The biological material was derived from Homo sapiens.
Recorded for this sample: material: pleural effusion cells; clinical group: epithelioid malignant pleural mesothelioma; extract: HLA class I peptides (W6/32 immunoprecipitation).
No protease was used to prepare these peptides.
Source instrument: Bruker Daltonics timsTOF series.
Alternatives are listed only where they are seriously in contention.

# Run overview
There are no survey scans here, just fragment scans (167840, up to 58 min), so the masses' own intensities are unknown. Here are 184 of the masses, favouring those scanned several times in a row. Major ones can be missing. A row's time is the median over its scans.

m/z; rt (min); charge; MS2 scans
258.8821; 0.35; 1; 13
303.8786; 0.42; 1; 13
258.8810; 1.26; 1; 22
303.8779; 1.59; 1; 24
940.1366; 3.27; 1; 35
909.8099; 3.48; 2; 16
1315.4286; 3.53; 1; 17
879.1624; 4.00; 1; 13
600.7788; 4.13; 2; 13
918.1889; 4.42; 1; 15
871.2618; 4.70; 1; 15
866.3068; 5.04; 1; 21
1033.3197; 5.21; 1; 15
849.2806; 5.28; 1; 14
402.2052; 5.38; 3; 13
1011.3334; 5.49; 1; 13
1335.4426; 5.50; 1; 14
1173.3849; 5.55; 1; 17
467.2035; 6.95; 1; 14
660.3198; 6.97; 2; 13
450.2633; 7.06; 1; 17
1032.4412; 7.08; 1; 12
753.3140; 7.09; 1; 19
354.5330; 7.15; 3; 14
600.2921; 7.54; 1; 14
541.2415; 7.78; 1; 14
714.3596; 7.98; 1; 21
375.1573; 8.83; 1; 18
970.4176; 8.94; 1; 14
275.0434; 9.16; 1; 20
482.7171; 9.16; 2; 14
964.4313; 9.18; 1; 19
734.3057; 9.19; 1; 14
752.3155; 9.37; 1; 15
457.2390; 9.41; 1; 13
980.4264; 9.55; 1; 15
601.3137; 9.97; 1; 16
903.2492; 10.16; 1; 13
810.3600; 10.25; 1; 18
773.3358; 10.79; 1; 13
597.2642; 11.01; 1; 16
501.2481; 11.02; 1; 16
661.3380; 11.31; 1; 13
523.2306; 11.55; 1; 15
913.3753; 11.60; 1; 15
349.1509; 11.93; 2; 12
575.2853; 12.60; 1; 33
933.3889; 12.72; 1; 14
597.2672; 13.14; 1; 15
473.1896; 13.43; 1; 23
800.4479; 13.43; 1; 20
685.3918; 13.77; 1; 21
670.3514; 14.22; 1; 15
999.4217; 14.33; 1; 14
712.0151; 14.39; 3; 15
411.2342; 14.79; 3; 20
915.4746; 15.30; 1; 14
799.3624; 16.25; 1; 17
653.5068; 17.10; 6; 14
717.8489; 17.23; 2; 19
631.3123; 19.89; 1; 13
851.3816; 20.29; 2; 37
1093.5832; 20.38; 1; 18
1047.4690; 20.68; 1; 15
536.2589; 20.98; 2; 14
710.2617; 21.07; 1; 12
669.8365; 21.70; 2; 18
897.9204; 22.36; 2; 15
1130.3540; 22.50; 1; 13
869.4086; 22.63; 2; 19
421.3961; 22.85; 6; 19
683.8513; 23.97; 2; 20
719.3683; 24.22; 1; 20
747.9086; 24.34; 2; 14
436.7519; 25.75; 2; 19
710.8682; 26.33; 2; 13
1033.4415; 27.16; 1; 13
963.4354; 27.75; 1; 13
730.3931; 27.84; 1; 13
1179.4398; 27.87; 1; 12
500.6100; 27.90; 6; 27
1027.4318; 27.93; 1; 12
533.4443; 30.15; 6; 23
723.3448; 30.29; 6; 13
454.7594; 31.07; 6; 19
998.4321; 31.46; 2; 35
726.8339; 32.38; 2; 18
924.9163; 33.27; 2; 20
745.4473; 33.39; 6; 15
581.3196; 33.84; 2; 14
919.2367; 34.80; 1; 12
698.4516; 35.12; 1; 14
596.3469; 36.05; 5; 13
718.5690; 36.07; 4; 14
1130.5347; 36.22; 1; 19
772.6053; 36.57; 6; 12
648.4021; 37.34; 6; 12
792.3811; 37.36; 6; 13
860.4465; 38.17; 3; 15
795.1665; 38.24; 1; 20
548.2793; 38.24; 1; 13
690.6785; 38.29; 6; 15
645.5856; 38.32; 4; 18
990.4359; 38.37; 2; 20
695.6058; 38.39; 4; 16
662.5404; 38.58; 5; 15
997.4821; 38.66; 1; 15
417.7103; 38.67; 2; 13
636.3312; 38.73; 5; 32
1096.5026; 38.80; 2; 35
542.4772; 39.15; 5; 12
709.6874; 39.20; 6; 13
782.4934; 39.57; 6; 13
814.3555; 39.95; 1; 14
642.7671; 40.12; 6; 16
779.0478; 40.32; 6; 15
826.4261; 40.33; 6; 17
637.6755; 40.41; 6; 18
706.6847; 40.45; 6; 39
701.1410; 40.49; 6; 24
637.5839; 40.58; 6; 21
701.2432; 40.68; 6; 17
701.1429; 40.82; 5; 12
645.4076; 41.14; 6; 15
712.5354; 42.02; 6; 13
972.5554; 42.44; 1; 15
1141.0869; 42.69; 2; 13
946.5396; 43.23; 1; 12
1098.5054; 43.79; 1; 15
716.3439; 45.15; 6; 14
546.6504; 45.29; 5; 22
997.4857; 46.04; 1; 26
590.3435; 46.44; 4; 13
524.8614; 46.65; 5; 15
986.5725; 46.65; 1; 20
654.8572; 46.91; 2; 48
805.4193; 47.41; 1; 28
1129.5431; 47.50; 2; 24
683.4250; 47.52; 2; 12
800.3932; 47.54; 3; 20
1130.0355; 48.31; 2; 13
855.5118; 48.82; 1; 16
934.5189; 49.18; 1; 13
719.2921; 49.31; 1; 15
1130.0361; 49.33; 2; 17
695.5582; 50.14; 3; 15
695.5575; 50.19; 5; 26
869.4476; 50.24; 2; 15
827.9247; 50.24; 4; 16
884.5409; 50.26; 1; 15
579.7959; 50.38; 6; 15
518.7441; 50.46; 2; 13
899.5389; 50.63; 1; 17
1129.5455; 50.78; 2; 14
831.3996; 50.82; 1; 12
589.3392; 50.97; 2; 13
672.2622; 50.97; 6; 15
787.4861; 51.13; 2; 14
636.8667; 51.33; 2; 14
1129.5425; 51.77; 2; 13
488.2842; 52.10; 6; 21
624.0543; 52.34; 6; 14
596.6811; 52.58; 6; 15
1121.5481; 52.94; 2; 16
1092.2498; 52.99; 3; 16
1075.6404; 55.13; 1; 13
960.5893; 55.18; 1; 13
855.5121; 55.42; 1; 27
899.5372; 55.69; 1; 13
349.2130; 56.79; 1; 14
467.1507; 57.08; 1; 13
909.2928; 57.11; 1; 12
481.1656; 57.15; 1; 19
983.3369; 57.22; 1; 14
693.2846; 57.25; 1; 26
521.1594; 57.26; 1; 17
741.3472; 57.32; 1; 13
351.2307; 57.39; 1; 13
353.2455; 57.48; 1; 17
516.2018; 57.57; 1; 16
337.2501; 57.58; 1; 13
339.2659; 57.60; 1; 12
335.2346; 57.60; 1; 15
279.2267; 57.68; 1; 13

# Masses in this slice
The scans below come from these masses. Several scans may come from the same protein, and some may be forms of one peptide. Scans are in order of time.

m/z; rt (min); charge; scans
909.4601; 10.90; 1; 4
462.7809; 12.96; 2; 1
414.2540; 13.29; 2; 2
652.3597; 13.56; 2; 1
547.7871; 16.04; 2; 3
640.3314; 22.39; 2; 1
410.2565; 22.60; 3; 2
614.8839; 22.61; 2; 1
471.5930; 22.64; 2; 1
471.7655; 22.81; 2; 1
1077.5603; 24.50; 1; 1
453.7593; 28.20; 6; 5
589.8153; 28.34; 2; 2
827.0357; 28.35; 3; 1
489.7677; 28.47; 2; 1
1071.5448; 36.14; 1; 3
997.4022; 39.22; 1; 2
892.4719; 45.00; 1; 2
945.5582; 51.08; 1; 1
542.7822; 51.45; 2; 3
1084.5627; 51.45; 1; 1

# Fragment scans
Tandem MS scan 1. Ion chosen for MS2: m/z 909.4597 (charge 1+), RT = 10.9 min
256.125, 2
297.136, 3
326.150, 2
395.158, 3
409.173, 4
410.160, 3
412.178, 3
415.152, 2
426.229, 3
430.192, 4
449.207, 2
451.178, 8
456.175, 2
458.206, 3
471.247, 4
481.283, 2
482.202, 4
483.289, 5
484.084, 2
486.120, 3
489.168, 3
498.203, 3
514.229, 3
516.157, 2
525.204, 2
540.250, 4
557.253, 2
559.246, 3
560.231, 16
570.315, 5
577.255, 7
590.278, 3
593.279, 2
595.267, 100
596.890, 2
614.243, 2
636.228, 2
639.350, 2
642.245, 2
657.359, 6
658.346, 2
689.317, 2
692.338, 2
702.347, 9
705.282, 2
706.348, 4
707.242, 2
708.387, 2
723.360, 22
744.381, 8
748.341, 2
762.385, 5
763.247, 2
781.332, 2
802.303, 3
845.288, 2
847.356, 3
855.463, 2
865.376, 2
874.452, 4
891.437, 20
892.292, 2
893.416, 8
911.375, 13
Candidate: SVKPASSSF
Assignment confidence: secure, 99%
From: Ribosomal biogenesis protein LAS1L (LAS1L, Q9Y4W2)
Matched peaks: 595.267 (y6); 723.360 (y7 +K); 483.289 (b5); 570.315 (b6 +S); 657.359 (b7 +S); 744.381 (b8 +S); 409.173 (y4-H2O); 577.255 (y6-H2O); 639.350 (b7-H2O); 891.437 (precursor-H2O); 256.125 (internal PAS); 430.192 (internal PASSS)

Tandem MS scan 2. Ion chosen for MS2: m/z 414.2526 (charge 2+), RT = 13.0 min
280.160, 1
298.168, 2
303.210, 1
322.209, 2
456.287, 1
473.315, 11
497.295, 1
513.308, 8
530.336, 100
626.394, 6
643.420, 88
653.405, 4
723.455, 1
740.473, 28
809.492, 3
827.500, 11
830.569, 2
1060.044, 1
Candidate: SPLGGIKR
Assignment confidence: secure, 99%
From: 5'-3' exoribonuclease 2 (XRN2, Q9H0D6)
Matched peaks: 303.210 (y2 +KR); 473.315 (y4 +GI); 530.336 (y5 +G); 643.420 (y6 +L); 322.209 (y6^2); 740.473 (y7 +P); 298.168 (b3 +SPL); 653.405 (b7); 456.287 (y4-NH3); 513.308 (y5-NH3); 626.394 (y6-NH3); 723.455 (y7-NH3); 280.160 (b3-H2O); 827.500 (precursor)

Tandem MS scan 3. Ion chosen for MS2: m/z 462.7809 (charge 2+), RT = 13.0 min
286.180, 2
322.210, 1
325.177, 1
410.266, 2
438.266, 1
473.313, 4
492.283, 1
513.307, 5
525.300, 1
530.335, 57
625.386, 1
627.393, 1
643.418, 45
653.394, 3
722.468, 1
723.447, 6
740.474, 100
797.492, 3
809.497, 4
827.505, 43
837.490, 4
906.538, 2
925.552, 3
Against scan 2, the neutral mass is about 97.06 Da heavier. Shared peaks include that scan's y4, y5, y6, y6^2 and y7.
Candidate: PSPLGGIKR
Assignment confidence: probable, 95%
From: 5'-3' exoribonuclease 2 (XRN2, Q9H0D6)
Matched peaks: 473.313 (y4); 530.335 (y5 +G); 643.418 (y6 +L); 322.210 (y6^2); 740.474 (y7 +P); 827.505 (y8 +S); 286.180 (y2-NH3); 513.307 (y5-NH3); 723.447 (y7-NH3); 809.497 (y8-H2O); 438.266 (internal PLGGI)

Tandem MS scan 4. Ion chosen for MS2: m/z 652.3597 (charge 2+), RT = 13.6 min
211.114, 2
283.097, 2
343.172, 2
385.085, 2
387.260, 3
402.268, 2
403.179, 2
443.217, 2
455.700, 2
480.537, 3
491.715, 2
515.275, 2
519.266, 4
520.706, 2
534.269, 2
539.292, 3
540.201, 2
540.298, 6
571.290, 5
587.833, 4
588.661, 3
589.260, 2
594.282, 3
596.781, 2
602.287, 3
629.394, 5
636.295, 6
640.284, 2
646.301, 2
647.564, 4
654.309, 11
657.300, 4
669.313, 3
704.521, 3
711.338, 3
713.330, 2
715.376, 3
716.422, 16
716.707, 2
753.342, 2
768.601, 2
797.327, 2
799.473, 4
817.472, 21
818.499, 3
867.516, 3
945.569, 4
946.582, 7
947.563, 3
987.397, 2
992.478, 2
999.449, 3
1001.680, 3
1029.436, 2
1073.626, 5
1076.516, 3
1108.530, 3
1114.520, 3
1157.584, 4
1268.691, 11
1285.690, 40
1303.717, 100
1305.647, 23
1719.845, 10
Candidate: ETQKTSEIVLR
Assignment confidence: secure, 99%
From: DNA damage-binding protein 2 (DDB2, Q92466)
Matched peaks: 387.260 (y3 +VLR); 629.394 (y5 +EI); 716.422 (y6 +S); 817.472 (y7 +T); 945.569 (y8 +K); 1073.626 (y9 +Q); 587.833 (y10^2 +T); 799.473 (y7-H2O); 1303.717 (precursor)

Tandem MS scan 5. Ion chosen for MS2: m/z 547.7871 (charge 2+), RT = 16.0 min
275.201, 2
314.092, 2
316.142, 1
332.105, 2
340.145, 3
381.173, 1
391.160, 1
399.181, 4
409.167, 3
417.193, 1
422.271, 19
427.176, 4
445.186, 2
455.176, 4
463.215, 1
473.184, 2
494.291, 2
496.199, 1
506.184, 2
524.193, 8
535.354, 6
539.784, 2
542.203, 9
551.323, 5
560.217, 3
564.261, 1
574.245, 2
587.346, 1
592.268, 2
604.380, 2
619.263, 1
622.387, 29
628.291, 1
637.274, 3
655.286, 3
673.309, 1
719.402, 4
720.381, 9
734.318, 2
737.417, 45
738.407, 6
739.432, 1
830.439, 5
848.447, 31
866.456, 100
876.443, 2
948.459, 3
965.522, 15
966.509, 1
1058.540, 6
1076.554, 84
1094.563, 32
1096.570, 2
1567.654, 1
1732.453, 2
Candidate: EVEDSIFKK
Assignment confidence: secure, 99%
From: 5'-3' exoribonuclease 2 (XRN2, Q9H0D6)
Matched peaks: 275.201 (y2 +KK); 422.271 (y3 +F); 535.354 (y4 +I); 622.387 (y5 +S); 737.417 (y6 +D); 866.456 (y7 +E); 965.522 (y8 +V); 473.184 (b4); 560.217 (b5 +S); 673.309 (b6 +I); 948.459 (b8 +FK); 604.380 (y5-H2O); 719.402 (y6-H2O); 720.381 (y6-NH3); 848.447 (y7-H2O); 340.145 (b3-H2O); 455.176 (b4-H2O); 542.203 (b5-H2O); 655.286 (b6-H2O); 445.186 (a4); 1094.563 (precursor); 314.092 (internal EDS-H2O); 316.142 (internal DSI); 332.105 (internal EDS); 463.215 (internal DSIF); 966.509 (y8 M+1)

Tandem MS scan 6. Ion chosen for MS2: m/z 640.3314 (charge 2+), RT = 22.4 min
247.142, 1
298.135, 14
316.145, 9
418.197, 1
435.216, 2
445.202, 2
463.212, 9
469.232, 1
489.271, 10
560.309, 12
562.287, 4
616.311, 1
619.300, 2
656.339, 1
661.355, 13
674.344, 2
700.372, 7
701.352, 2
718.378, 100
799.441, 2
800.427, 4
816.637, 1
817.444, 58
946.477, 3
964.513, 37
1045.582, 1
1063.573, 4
Candidate: DTVFVGTAGTVGR
Assignment confidence: secure, 99%
From: Testis-specific Y-encoded-like protein 5 (TSPYL5, Q86VY4)
Matched peaks: 489.271 (y5); 560.309 (y6 +A); 661.355 (y7 +T); 718.378 (y8 +G); 817.444 (y9 +V); 964.513 (y10 +F); 1063.573 (y11 +V); 316.145 (b3 +DTV); 463.212 (b4 +F); 562.287 (b5 +V); 619.300 (b6 +G); 700.372 (y8-H2O); 701.352 (y8-NH3); 799.441 (y9-H2O); 800.427 (y9-NH3); 1045.582 (y11-H2O); 298.135 (b3-H2O); 445.202 (b4-H2O); 435.216 (a4); 247.142 (internal VF)

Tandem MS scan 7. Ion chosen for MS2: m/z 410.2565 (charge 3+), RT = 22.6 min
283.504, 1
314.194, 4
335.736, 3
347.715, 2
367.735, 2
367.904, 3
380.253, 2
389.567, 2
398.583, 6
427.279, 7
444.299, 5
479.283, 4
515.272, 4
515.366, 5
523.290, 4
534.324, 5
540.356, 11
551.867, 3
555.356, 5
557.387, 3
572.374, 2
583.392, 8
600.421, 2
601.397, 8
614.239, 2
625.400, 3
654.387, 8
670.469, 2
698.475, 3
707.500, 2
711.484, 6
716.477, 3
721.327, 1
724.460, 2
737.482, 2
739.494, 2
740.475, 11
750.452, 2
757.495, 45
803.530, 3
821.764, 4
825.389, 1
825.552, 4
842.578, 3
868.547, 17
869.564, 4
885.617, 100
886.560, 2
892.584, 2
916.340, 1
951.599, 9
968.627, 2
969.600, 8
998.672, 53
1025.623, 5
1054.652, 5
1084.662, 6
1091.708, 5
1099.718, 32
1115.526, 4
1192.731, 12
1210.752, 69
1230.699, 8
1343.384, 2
Candidate: ETIKSLLIRR
Assignment confidence: secure, 99%
From: Lipid droplet-associated hydrolase (LDAH, Q9H6V9)
Matched peaks: 444.299 (y3 +IRR); 557.387 (y4 +L); 670.469 (y5 +L); 335.736 (y5^2); 757.495 (y6 +S); 998.672 (y8 +IK); 1099.718 (y9 +T); 1054.652 (b9); 540.356 (y4-NH3); 740.475 (y6-NH3)

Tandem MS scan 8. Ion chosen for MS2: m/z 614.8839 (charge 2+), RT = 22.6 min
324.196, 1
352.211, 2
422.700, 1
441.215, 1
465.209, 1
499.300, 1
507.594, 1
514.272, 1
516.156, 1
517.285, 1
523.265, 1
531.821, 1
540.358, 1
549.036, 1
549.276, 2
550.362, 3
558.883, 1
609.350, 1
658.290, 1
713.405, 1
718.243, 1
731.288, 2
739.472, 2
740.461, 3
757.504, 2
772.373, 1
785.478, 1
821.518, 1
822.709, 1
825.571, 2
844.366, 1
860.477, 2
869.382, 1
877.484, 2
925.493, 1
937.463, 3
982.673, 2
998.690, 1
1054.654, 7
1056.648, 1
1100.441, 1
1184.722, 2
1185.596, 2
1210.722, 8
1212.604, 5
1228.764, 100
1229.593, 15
Same neutral mass as scan 7, in a different charge state and at about the same time. Recurring here: that scan's b9, y6 and y8.
Candidate: ETIKSLLIRR
Assignment confidence: probable, 90%
From: Lipid droplet-associated hydrolase (LDAH, Q9H6V9)
Matched peaks: 757.504 (y6); 998.690 (y8 +IK); 550.362 (y9^2 +T); 785.478 (b7); 1054.654 (b9 +IR); 540.358 (y4-NH3); 739.472 (y6-H2O); 740.461 (y6-NH3); 1228.764 (precursor)

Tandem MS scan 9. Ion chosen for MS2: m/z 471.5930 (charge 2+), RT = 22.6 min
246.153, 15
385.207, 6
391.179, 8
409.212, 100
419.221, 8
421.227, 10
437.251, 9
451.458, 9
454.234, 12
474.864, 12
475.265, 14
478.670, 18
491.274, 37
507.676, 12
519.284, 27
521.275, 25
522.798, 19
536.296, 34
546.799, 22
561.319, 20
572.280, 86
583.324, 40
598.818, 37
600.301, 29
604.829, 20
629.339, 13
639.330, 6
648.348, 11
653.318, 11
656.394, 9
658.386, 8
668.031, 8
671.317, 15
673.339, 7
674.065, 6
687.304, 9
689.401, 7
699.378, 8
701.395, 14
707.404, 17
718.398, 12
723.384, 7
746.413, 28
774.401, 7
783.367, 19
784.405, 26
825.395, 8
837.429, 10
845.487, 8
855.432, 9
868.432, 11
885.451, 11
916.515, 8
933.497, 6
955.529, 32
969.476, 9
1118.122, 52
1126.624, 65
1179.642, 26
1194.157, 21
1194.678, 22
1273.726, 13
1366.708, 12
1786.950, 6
Candidate: none found

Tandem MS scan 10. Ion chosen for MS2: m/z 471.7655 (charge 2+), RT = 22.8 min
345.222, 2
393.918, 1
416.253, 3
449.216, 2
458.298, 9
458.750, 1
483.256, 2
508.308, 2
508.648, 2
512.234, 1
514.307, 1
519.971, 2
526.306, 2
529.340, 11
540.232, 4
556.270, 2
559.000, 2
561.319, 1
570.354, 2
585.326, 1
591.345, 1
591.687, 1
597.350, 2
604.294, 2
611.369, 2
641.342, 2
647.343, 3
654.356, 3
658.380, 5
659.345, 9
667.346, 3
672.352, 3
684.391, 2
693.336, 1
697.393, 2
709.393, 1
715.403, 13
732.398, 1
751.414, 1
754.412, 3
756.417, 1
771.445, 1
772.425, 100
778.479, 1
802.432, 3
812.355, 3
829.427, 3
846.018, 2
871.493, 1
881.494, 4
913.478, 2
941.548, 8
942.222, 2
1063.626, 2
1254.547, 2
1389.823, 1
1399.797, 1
Candidate: AVGGEALGRL
Assignment confidence: secure, 99%
From: Hemoglobin subunit delta (HBD, P02042) (or a close relative)
Matched peaks: 345.222 (y3 +GRL); 458.298 (y4 +L); 529.340 (y5 +A); 658.380 (y6 +E); 715.403 (y7 +G); 772.425 (y8 +G); 871.493 (y9 +V); 697.393 (y7-H2O); 754.412 (y8-H2O)

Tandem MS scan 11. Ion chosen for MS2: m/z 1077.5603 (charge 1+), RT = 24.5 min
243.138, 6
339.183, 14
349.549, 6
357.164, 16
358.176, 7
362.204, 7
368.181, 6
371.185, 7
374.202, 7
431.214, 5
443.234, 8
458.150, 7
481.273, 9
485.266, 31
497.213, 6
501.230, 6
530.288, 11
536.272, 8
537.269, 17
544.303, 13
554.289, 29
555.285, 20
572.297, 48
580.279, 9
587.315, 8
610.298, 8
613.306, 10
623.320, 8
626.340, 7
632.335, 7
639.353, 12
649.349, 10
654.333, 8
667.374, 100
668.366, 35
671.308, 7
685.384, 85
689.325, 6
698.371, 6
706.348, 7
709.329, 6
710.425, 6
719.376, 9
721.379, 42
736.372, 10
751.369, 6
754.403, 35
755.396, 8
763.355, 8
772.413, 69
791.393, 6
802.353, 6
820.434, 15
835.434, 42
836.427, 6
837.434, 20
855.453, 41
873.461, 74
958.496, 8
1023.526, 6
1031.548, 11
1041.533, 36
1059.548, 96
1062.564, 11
Candidate: ELNKSLSTW
Assignment confidence: secure, 99%
From: Zinc finger MYM-type protein 3 (ZMYM3, Q14202)
Matched peaks: 721.379 (y6); 835.434 (y7 +N); 485.266 (b4); 572.297 (b5 +S); 685.384 (b6 +L); 772.413 (b7 +S); 873.461 (b8 +T); 554.289 (b5-H2O); 667.374 (b6-H2O); 668.366 (b6-NH3); 754.403 (b7-H2O); 755.396 (b7-NH3); 855.453 (b8-H2O); 544.303 (a5); 1059.548 (precursor-H2O); 555.285 (b5-H2O M+1); 836.427 (y7 M+1)

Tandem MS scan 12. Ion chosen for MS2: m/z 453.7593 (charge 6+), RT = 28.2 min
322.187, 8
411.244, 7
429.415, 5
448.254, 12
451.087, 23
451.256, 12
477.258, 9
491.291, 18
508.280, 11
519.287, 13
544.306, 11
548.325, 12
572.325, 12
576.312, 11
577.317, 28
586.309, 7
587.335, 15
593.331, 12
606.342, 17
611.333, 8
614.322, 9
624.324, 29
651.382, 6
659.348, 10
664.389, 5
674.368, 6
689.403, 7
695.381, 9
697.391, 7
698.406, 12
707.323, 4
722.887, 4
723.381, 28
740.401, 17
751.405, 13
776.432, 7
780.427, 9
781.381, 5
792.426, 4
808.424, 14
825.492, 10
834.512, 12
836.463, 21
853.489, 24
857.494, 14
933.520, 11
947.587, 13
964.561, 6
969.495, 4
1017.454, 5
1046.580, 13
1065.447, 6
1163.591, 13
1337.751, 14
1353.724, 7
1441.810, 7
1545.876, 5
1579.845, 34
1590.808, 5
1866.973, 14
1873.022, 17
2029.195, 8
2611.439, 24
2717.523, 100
Candidate: no peptide assigned

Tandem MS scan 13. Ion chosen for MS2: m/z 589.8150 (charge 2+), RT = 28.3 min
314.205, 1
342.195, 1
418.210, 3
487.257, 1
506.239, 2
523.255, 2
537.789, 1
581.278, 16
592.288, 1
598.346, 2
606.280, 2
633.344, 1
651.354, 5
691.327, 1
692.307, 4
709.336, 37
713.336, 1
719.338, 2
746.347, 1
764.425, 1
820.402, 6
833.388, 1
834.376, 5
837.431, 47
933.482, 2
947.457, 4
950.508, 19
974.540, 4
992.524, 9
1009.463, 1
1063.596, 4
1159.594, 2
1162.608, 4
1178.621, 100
Candidate: DLIKQYGRW
Assignment confidence: secure, 99%
From: Inactive hydroxysteroid dehydrogenase-like protein 1 (HSDL1, Q3SXM5)
Matched peaks: 418.210 (y3 +GRW); 581.278 (y4 +Y); 709.336 (y5 +Q); 837.431 (y6 +K); 950.508 (y7 +I); 1063.596 (y8 +L); 342.195 (b3 +DLI); 598.346 (b5 +KQ); 974.540 (b8 +YGR); 692.307 (y5-NH3); 820.402 (y6-NH3); 933.482 (y7-NH3); 314.205 (a3); 1178.621 (precursor)

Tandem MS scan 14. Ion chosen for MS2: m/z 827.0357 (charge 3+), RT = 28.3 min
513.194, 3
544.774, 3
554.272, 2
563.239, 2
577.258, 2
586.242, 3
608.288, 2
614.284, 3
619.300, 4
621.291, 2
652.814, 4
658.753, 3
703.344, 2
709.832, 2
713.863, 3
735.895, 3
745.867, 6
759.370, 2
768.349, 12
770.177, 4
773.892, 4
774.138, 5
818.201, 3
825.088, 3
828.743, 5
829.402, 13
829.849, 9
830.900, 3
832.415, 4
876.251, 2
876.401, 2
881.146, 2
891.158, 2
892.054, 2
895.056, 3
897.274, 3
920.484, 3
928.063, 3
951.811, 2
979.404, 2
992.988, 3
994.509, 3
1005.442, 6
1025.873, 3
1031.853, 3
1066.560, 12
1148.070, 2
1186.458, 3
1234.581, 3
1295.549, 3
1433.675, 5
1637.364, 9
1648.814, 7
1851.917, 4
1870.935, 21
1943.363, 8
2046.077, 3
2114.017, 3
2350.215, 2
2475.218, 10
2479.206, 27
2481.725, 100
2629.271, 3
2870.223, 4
Candidate: no peptide assigned

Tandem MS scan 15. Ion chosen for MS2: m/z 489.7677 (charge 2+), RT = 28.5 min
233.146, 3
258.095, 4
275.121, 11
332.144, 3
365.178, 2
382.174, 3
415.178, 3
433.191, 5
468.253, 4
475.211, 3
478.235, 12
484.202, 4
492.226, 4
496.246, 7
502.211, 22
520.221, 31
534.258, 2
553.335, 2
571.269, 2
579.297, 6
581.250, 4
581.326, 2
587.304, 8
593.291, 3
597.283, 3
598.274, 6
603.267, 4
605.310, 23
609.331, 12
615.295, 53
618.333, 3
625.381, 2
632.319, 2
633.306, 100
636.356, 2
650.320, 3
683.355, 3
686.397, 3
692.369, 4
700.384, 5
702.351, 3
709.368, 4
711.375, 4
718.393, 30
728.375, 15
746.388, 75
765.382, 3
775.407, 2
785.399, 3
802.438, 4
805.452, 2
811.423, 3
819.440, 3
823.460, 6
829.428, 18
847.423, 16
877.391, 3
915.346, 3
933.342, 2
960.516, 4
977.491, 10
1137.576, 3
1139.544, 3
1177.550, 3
Candidate: HHGTSILTL
Assignment confidence: secure, 99%
From: PCNA-interacting partner (PARPBP, Q9NWS1)
Matched peaks: 233.146 (y2 +TL); 275.121 (b2 +HH); 332.144 (b3 +G); 433.191 (b4 +T); 520.221 (b5 +S); 633.306 (b6 +I); 746.388 (b7 +L); 847.423 (b8 +T); 686.397 (y7-H2O); 823.460 (y8-H2O); 415.178 (b4-H2O); 502.211 (b5-H2O); 615.295 (b6-H2O); 728.375 (b7-H2O); 829.428 (b8-H2O); 492.226 (a5); 605.310 (a6); 718.393 (a7); 819.440 (a8)

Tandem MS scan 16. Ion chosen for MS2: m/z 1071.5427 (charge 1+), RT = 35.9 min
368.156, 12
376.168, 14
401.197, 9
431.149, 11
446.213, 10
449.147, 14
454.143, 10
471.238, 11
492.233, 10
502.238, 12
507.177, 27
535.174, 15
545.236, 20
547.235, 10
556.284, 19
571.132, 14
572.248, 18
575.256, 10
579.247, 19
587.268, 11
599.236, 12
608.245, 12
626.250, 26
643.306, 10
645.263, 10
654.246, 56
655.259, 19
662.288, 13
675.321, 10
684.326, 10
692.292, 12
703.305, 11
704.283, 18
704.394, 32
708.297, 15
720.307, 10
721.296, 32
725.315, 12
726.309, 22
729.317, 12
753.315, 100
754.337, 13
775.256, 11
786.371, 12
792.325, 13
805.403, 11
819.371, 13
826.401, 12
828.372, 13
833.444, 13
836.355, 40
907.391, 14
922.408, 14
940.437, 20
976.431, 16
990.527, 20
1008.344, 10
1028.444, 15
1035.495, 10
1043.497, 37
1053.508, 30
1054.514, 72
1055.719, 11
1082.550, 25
Candidate: THEPNFTII
Assignment confidence: secure, 99%
From: 5'-3' exoribonuclease 2 (XRN2, Q9H0D6)
Matched peaks: 704.394 (y6); 833.444 (y7 +E); 368.156 (b3 +THE); 579.247 (b5 +PN); 726.309 (b6 +F); 940.437 (b8 +TI); 708.297 (b6-H2O); 922.408 (b8-H2O); 1053.508 (precursor-H2O); 1054.514 (precursor-NH3)

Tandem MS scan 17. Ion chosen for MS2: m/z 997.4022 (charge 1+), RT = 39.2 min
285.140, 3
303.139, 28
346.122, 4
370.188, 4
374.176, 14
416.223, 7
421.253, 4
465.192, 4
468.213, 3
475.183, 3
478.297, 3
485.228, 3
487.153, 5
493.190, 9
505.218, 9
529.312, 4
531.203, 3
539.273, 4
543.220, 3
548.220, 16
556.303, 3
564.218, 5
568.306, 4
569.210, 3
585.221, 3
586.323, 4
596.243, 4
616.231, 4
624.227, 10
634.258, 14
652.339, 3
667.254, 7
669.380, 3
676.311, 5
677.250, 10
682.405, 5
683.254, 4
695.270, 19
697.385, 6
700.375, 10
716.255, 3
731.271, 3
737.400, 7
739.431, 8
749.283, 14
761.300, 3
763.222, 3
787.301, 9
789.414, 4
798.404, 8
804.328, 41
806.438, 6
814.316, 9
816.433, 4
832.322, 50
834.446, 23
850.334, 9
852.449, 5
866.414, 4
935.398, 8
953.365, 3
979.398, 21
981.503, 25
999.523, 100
Candidate: FTDEMAHF
Assignment confidence: secure, 99%
From: Catalase (CAT, P04040)
Matched peaks: 303.139 (y2 +HF); 374.176 (y3 +A); 505.218 (y4 +M); 634.258 (y5 +E); 749.283 (y6 +D); 850.334 (y7 +T); 493.190 (b4); 624.227 (b5 +M); 695.270 (b6 +A); 832.322 (b7 +H); 731.271 (y6-H2O); 475.183 (b4-H2O); 677.250 (b6-H2O); 814.316 (b7-H2O); 465.192 (a4); 804.328 (a7); 979.398 (precursor-H2O); 346.122 (internal TDE)

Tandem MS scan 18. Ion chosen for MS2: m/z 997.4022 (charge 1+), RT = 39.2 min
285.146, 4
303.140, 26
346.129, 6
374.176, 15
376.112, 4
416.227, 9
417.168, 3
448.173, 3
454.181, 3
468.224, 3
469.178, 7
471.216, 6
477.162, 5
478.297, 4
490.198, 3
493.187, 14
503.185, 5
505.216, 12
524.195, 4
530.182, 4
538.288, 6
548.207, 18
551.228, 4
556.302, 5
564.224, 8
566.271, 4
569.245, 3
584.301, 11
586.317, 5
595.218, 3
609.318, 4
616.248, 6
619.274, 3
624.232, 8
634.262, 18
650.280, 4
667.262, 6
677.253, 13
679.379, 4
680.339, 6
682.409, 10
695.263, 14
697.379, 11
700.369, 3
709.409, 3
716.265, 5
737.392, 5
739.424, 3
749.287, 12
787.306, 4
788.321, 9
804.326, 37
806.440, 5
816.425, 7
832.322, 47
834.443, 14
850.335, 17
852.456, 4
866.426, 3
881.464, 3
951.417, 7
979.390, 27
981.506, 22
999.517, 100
Same precursor as scan 17 and at about the same time. Shared peaks include scan 17's b6, b7, y2, y3, y4, y5, y6 and y7.
Candidate: FTDEMAHF
Assignment confidence: secure, 99%
From: Catalase (CAT, P04040)
Matched peaks: 303.140 (y2 +HF); 374.176 (y3 +A); 505.216 (y4 +M); 634.262 (y5 +E); 749.287 (y6 +D); 850.335 (y7 +T); 493.187 (b4); 624.232 (b5 +M); 695.263 (b6 +A); 832.322 (b7 +H); 616.248 (y5-H2O); 677.253 (b6-H2O); 667.262 (a6); 804.326 (a7); 979.390 (precursor-H2O); 376.112 (internal DEM); 469.178 (internal EMAH); 477.162 (internal TDEM)

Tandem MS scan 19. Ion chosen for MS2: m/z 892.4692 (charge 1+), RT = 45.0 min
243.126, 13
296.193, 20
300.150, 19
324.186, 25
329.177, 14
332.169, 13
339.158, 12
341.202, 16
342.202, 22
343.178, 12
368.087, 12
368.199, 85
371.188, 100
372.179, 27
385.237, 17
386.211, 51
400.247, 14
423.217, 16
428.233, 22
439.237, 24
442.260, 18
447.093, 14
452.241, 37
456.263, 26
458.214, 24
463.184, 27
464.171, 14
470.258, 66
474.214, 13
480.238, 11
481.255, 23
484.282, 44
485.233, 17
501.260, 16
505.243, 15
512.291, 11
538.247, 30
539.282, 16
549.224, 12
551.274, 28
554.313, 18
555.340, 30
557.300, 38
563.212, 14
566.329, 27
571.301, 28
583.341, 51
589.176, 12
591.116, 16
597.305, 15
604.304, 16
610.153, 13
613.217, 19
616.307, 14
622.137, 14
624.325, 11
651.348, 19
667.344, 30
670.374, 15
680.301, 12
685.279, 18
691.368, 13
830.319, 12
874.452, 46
Candidate: ELVAGISGF
Assignment confidence: favoured, 65%
Next best: ELVQLYQ, outside chance, 30%
The fragments do not clearly separate these candidates.
From: Tetraspanin-7 (TSPAN7, P41732), if the peptide is right
Matched peaks (top candidate): 423.217 (y4); 480.238 (y5 +G); 551.274 (y6 +A); 243.126 (b2 +EL); 342.202 (b3 +V); 470.258 (b5 +AG); 583.341 (b6 +I); 670.374 (b7 +S); 452.241 (b5-H2O); 442.260 (a5); 555.340 (a6); 874.452 (precursor-H2O); 329.177 (internal AGIS)

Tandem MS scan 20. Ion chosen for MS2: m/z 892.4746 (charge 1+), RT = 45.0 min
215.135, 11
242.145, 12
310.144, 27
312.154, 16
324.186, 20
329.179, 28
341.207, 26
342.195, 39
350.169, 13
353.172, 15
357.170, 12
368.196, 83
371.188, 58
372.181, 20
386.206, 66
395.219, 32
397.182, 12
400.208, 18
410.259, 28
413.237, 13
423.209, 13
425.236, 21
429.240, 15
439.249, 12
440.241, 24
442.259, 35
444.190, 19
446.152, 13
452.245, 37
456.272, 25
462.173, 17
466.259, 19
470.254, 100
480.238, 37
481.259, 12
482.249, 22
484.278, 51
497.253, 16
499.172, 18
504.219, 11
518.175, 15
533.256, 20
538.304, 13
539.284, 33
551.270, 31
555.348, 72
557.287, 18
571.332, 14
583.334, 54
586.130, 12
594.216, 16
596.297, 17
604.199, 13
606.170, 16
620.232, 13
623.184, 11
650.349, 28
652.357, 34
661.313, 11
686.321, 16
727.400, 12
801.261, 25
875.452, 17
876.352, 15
Candidate: ELVAGISGF
Assignment confidence: secure, 99%
From: Tetraspanin-7 (TSPAN7, P41732)
Matched peaks: 310.144 (y3 +SGF); 423.209 (y4 +I); 480.238 (y5 +G); 551.270 (y6 +A); 650.349 (y7 +V); 342.195 (b3 +ELV); 413.237 (b4 +A); 470.254 (b5 +G); 583.334 (b6 +I); 727.400 (b8 +SG); 533.256 (y6-H2O); 395.219 (b4-H2O); 452.245 (b5-H2O); 652.357 (b7-H2O); 215.135 (a2); 442.259 (a5); 555.348 (a6); 875.452 (precursor-NH3); 242.145 (internal AGI); 329.179 (internal AGIS)

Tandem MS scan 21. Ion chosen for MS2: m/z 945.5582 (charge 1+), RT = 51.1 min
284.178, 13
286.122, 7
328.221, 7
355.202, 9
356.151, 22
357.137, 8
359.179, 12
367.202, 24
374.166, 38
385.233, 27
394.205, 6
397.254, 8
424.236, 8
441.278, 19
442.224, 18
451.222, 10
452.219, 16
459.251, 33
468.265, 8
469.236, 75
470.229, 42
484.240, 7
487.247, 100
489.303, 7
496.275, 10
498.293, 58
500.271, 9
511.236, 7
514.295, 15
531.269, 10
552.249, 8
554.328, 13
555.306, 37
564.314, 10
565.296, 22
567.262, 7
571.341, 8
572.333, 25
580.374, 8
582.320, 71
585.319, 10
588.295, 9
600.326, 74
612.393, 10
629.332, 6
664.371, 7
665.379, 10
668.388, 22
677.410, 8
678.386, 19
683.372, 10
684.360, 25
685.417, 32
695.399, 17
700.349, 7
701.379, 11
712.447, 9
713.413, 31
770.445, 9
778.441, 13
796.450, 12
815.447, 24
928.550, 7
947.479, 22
Candidate: FLPEIITL
Assignment confidence: uncertain, 50%
Next best: SQTGIILTL, uncertain, 40%
The fragments do not clearly separate these candidates.
Matched peaks (top candidate): 685.417 (y6); 487.247 (b4); 600.326 (b5 +I); 713.413 (b6 +I); 328.221 (y3-H2O); 469.236 (b4-H2O); 582.320 (b5-H2O); 695.399 (b6-H2O); 796.450 (b7-H2O); 928.550 (precursor-NH3)

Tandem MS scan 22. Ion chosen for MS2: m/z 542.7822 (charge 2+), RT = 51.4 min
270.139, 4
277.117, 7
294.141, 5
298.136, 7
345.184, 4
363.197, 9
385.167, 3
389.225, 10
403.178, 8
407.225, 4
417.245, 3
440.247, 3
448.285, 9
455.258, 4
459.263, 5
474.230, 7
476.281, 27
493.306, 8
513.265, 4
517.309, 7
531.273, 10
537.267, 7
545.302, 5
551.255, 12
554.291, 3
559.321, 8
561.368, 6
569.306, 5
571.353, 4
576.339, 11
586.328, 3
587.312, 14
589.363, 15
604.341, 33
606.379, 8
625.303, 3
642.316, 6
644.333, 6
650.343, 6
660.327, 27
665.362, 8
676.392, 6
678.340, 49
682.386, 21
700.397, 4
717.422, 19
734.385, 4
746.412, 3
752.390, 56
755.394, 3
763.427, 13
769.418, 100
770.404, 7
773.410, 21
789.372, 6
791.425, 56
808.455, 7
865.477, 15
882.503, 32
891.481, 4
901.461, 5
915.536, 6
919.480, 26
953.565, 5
Candidate: DSISKFLQF
Assignment confidence: secure, 99%
From: Plasma membrane calcium-transporting ATPase 4 (ATP2B4, P23634) (or a close relative)
Matched peaks: 294.141 (y2 +QF); 407.225 (y3 +L); 554.291 (y4 +F); 682.386 (y5 +K); 769.418 (y6 +S); 882.503 (y7 +I); 403.178 (b4); 531.273 (b5 +K); 678.340 (b6 +F); 791.425 (b7 +L); 919.480 (b8 +Q); 277.117 (y2-NH3); 537.267 (y4-NH3); 665.362 (y5-NH3); 752.390 (y6-NH3); 865.477 (y7-NH3); 298.136 (b3-H2O); 385.167 (b4-H2O); 513.265 (b5-H2O); 660.327 (b6-H2O); 773.410 (b7-H2O); 901.461 (b8-H2O); 650.343 (a6); 763.427 (a7); 891.481 (a8); 345.184 (internal SKF-H2O); 363.197 (internal SKF); 476.281 (internal ISKF); 517.309 (internal KFLQ)

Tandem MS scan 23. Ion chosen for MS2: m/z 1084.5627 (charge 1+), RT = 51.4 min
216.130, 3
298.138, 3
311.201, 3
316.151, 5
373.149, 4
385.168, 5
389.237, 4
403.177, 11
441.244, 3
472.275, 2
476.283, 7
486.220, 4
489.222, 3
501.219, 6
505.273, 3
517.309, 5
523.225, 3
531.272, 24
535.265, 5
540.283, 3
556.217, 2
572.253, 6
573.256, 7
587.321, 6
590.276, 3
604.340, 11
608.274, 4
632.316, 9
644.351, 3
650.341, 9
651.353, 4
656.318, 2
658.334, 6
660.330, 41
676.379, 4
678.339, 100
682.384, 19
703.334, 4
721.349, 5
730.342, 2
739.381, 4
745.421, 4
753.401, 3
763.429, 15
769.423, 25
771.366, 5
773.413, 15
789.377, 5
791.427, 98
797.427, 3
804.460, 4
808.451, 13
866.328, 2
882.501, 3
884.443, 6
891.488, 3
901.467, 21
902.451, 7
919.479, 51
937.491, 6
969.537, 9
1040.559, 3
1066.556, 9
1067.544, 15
The same neutral mass as scan 22, in a different charge state and at about the same time. The peaks in common include that scan's b4, b5, b6, b7, b8, y5, y6 and y7.
Candidate: DSISKFLQF
Assignment confidence: secure, 99%
From: Plasma membrane calcium-transporting ATPase 4 (ATP2B4, P23634) (or a close relative)
Matched peaks: 682.384 (y5); 769.423 (y6 +S); 882.501 (y7 +I); 969.537 (y8 +S); 316.151 (b3 +DSI); 403.177 (b4 +S); 531.272 (b5 +K); 678.339 (b6 +F); 791.427 (b7 +L); 919.479 (b8 +Q); 385.168 (b4-H2O); 660.330 (b6-H2O); 773.413 (b7-H2O); 901.467 (b8-H2O); 902.451 (b8-NH3); 650.341 (a6); 763.429 (a7); 891.488 (a8); 1066.556 (precursor-H2O); 1067.544 (precursor-NH3); 216.130 (internal SK); 476.283 (internal ISKF); 517.309 (internal KFLQ); 651.353 (a6 M+1)

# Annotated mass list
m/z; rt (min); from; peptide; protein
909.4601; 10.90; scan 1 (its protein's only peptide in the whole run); SVKPASSSF; LAS1L (rests on one peptide)
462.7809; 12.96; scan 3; PSPLGGIKR; XRN2
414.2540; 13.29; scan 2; SPLGGIKR; XRN2
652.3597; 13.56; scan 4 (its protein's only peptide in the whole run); ETQKTSEIVLR; DDB2 (rests on one peptide)
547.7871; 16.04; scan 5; EVEDSIFKK; XRN2
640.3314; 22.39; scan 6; DTVFVGTAGTVGR; TSPYL5
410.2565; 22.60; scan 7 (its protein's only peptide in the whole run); ETIKSLLIRR; LDAH (rests on one peptide)
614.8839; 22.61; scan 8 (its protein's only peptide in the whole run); ETIKSLLIRR; LDAH (rests on one peptide)
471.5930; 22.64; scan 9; unassigned; -
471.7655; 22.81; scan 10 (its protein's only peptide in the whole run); AVGGEALGRL; HBD (or a close relative) (rests on one peptide)
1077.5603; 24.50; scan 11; ELNKSLSTW; ZMYM3
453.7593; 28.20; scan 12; unassigned; -
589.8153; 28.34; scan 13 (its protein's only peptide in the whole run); DLIKQYGRW; HSDL1 (rests on one peptide)
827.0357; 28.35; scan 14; unassigned; -
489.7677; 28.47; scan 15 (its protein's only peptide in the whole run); HHGTSILTL; PARPBP (rests on one peptide)
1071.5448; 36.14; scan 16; THEPNFTII; XRN2
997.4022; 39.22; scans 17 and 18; FTDEMAHF; CAT
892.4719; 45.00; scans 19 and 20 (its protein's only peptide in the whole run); ELVAGISGF; TSPAN7 (rests on one peptide)
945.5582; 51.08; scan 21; FLPEIITL (uncertain); -
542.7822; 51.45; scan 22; DSISKFLQF; ATP2B4 (or a close relative)
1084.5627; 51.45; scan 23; DSISKFLQF; ATP2B4 (or a close relative)

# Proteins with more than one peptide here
- Scans 2, 3, 5 and 16: 4 peptides of 5'-3' exoribonuclease 2 (XRN2, Q9H0D6). These scans cover residues 243-251, 398-406 and 486-494 of its 950 residues.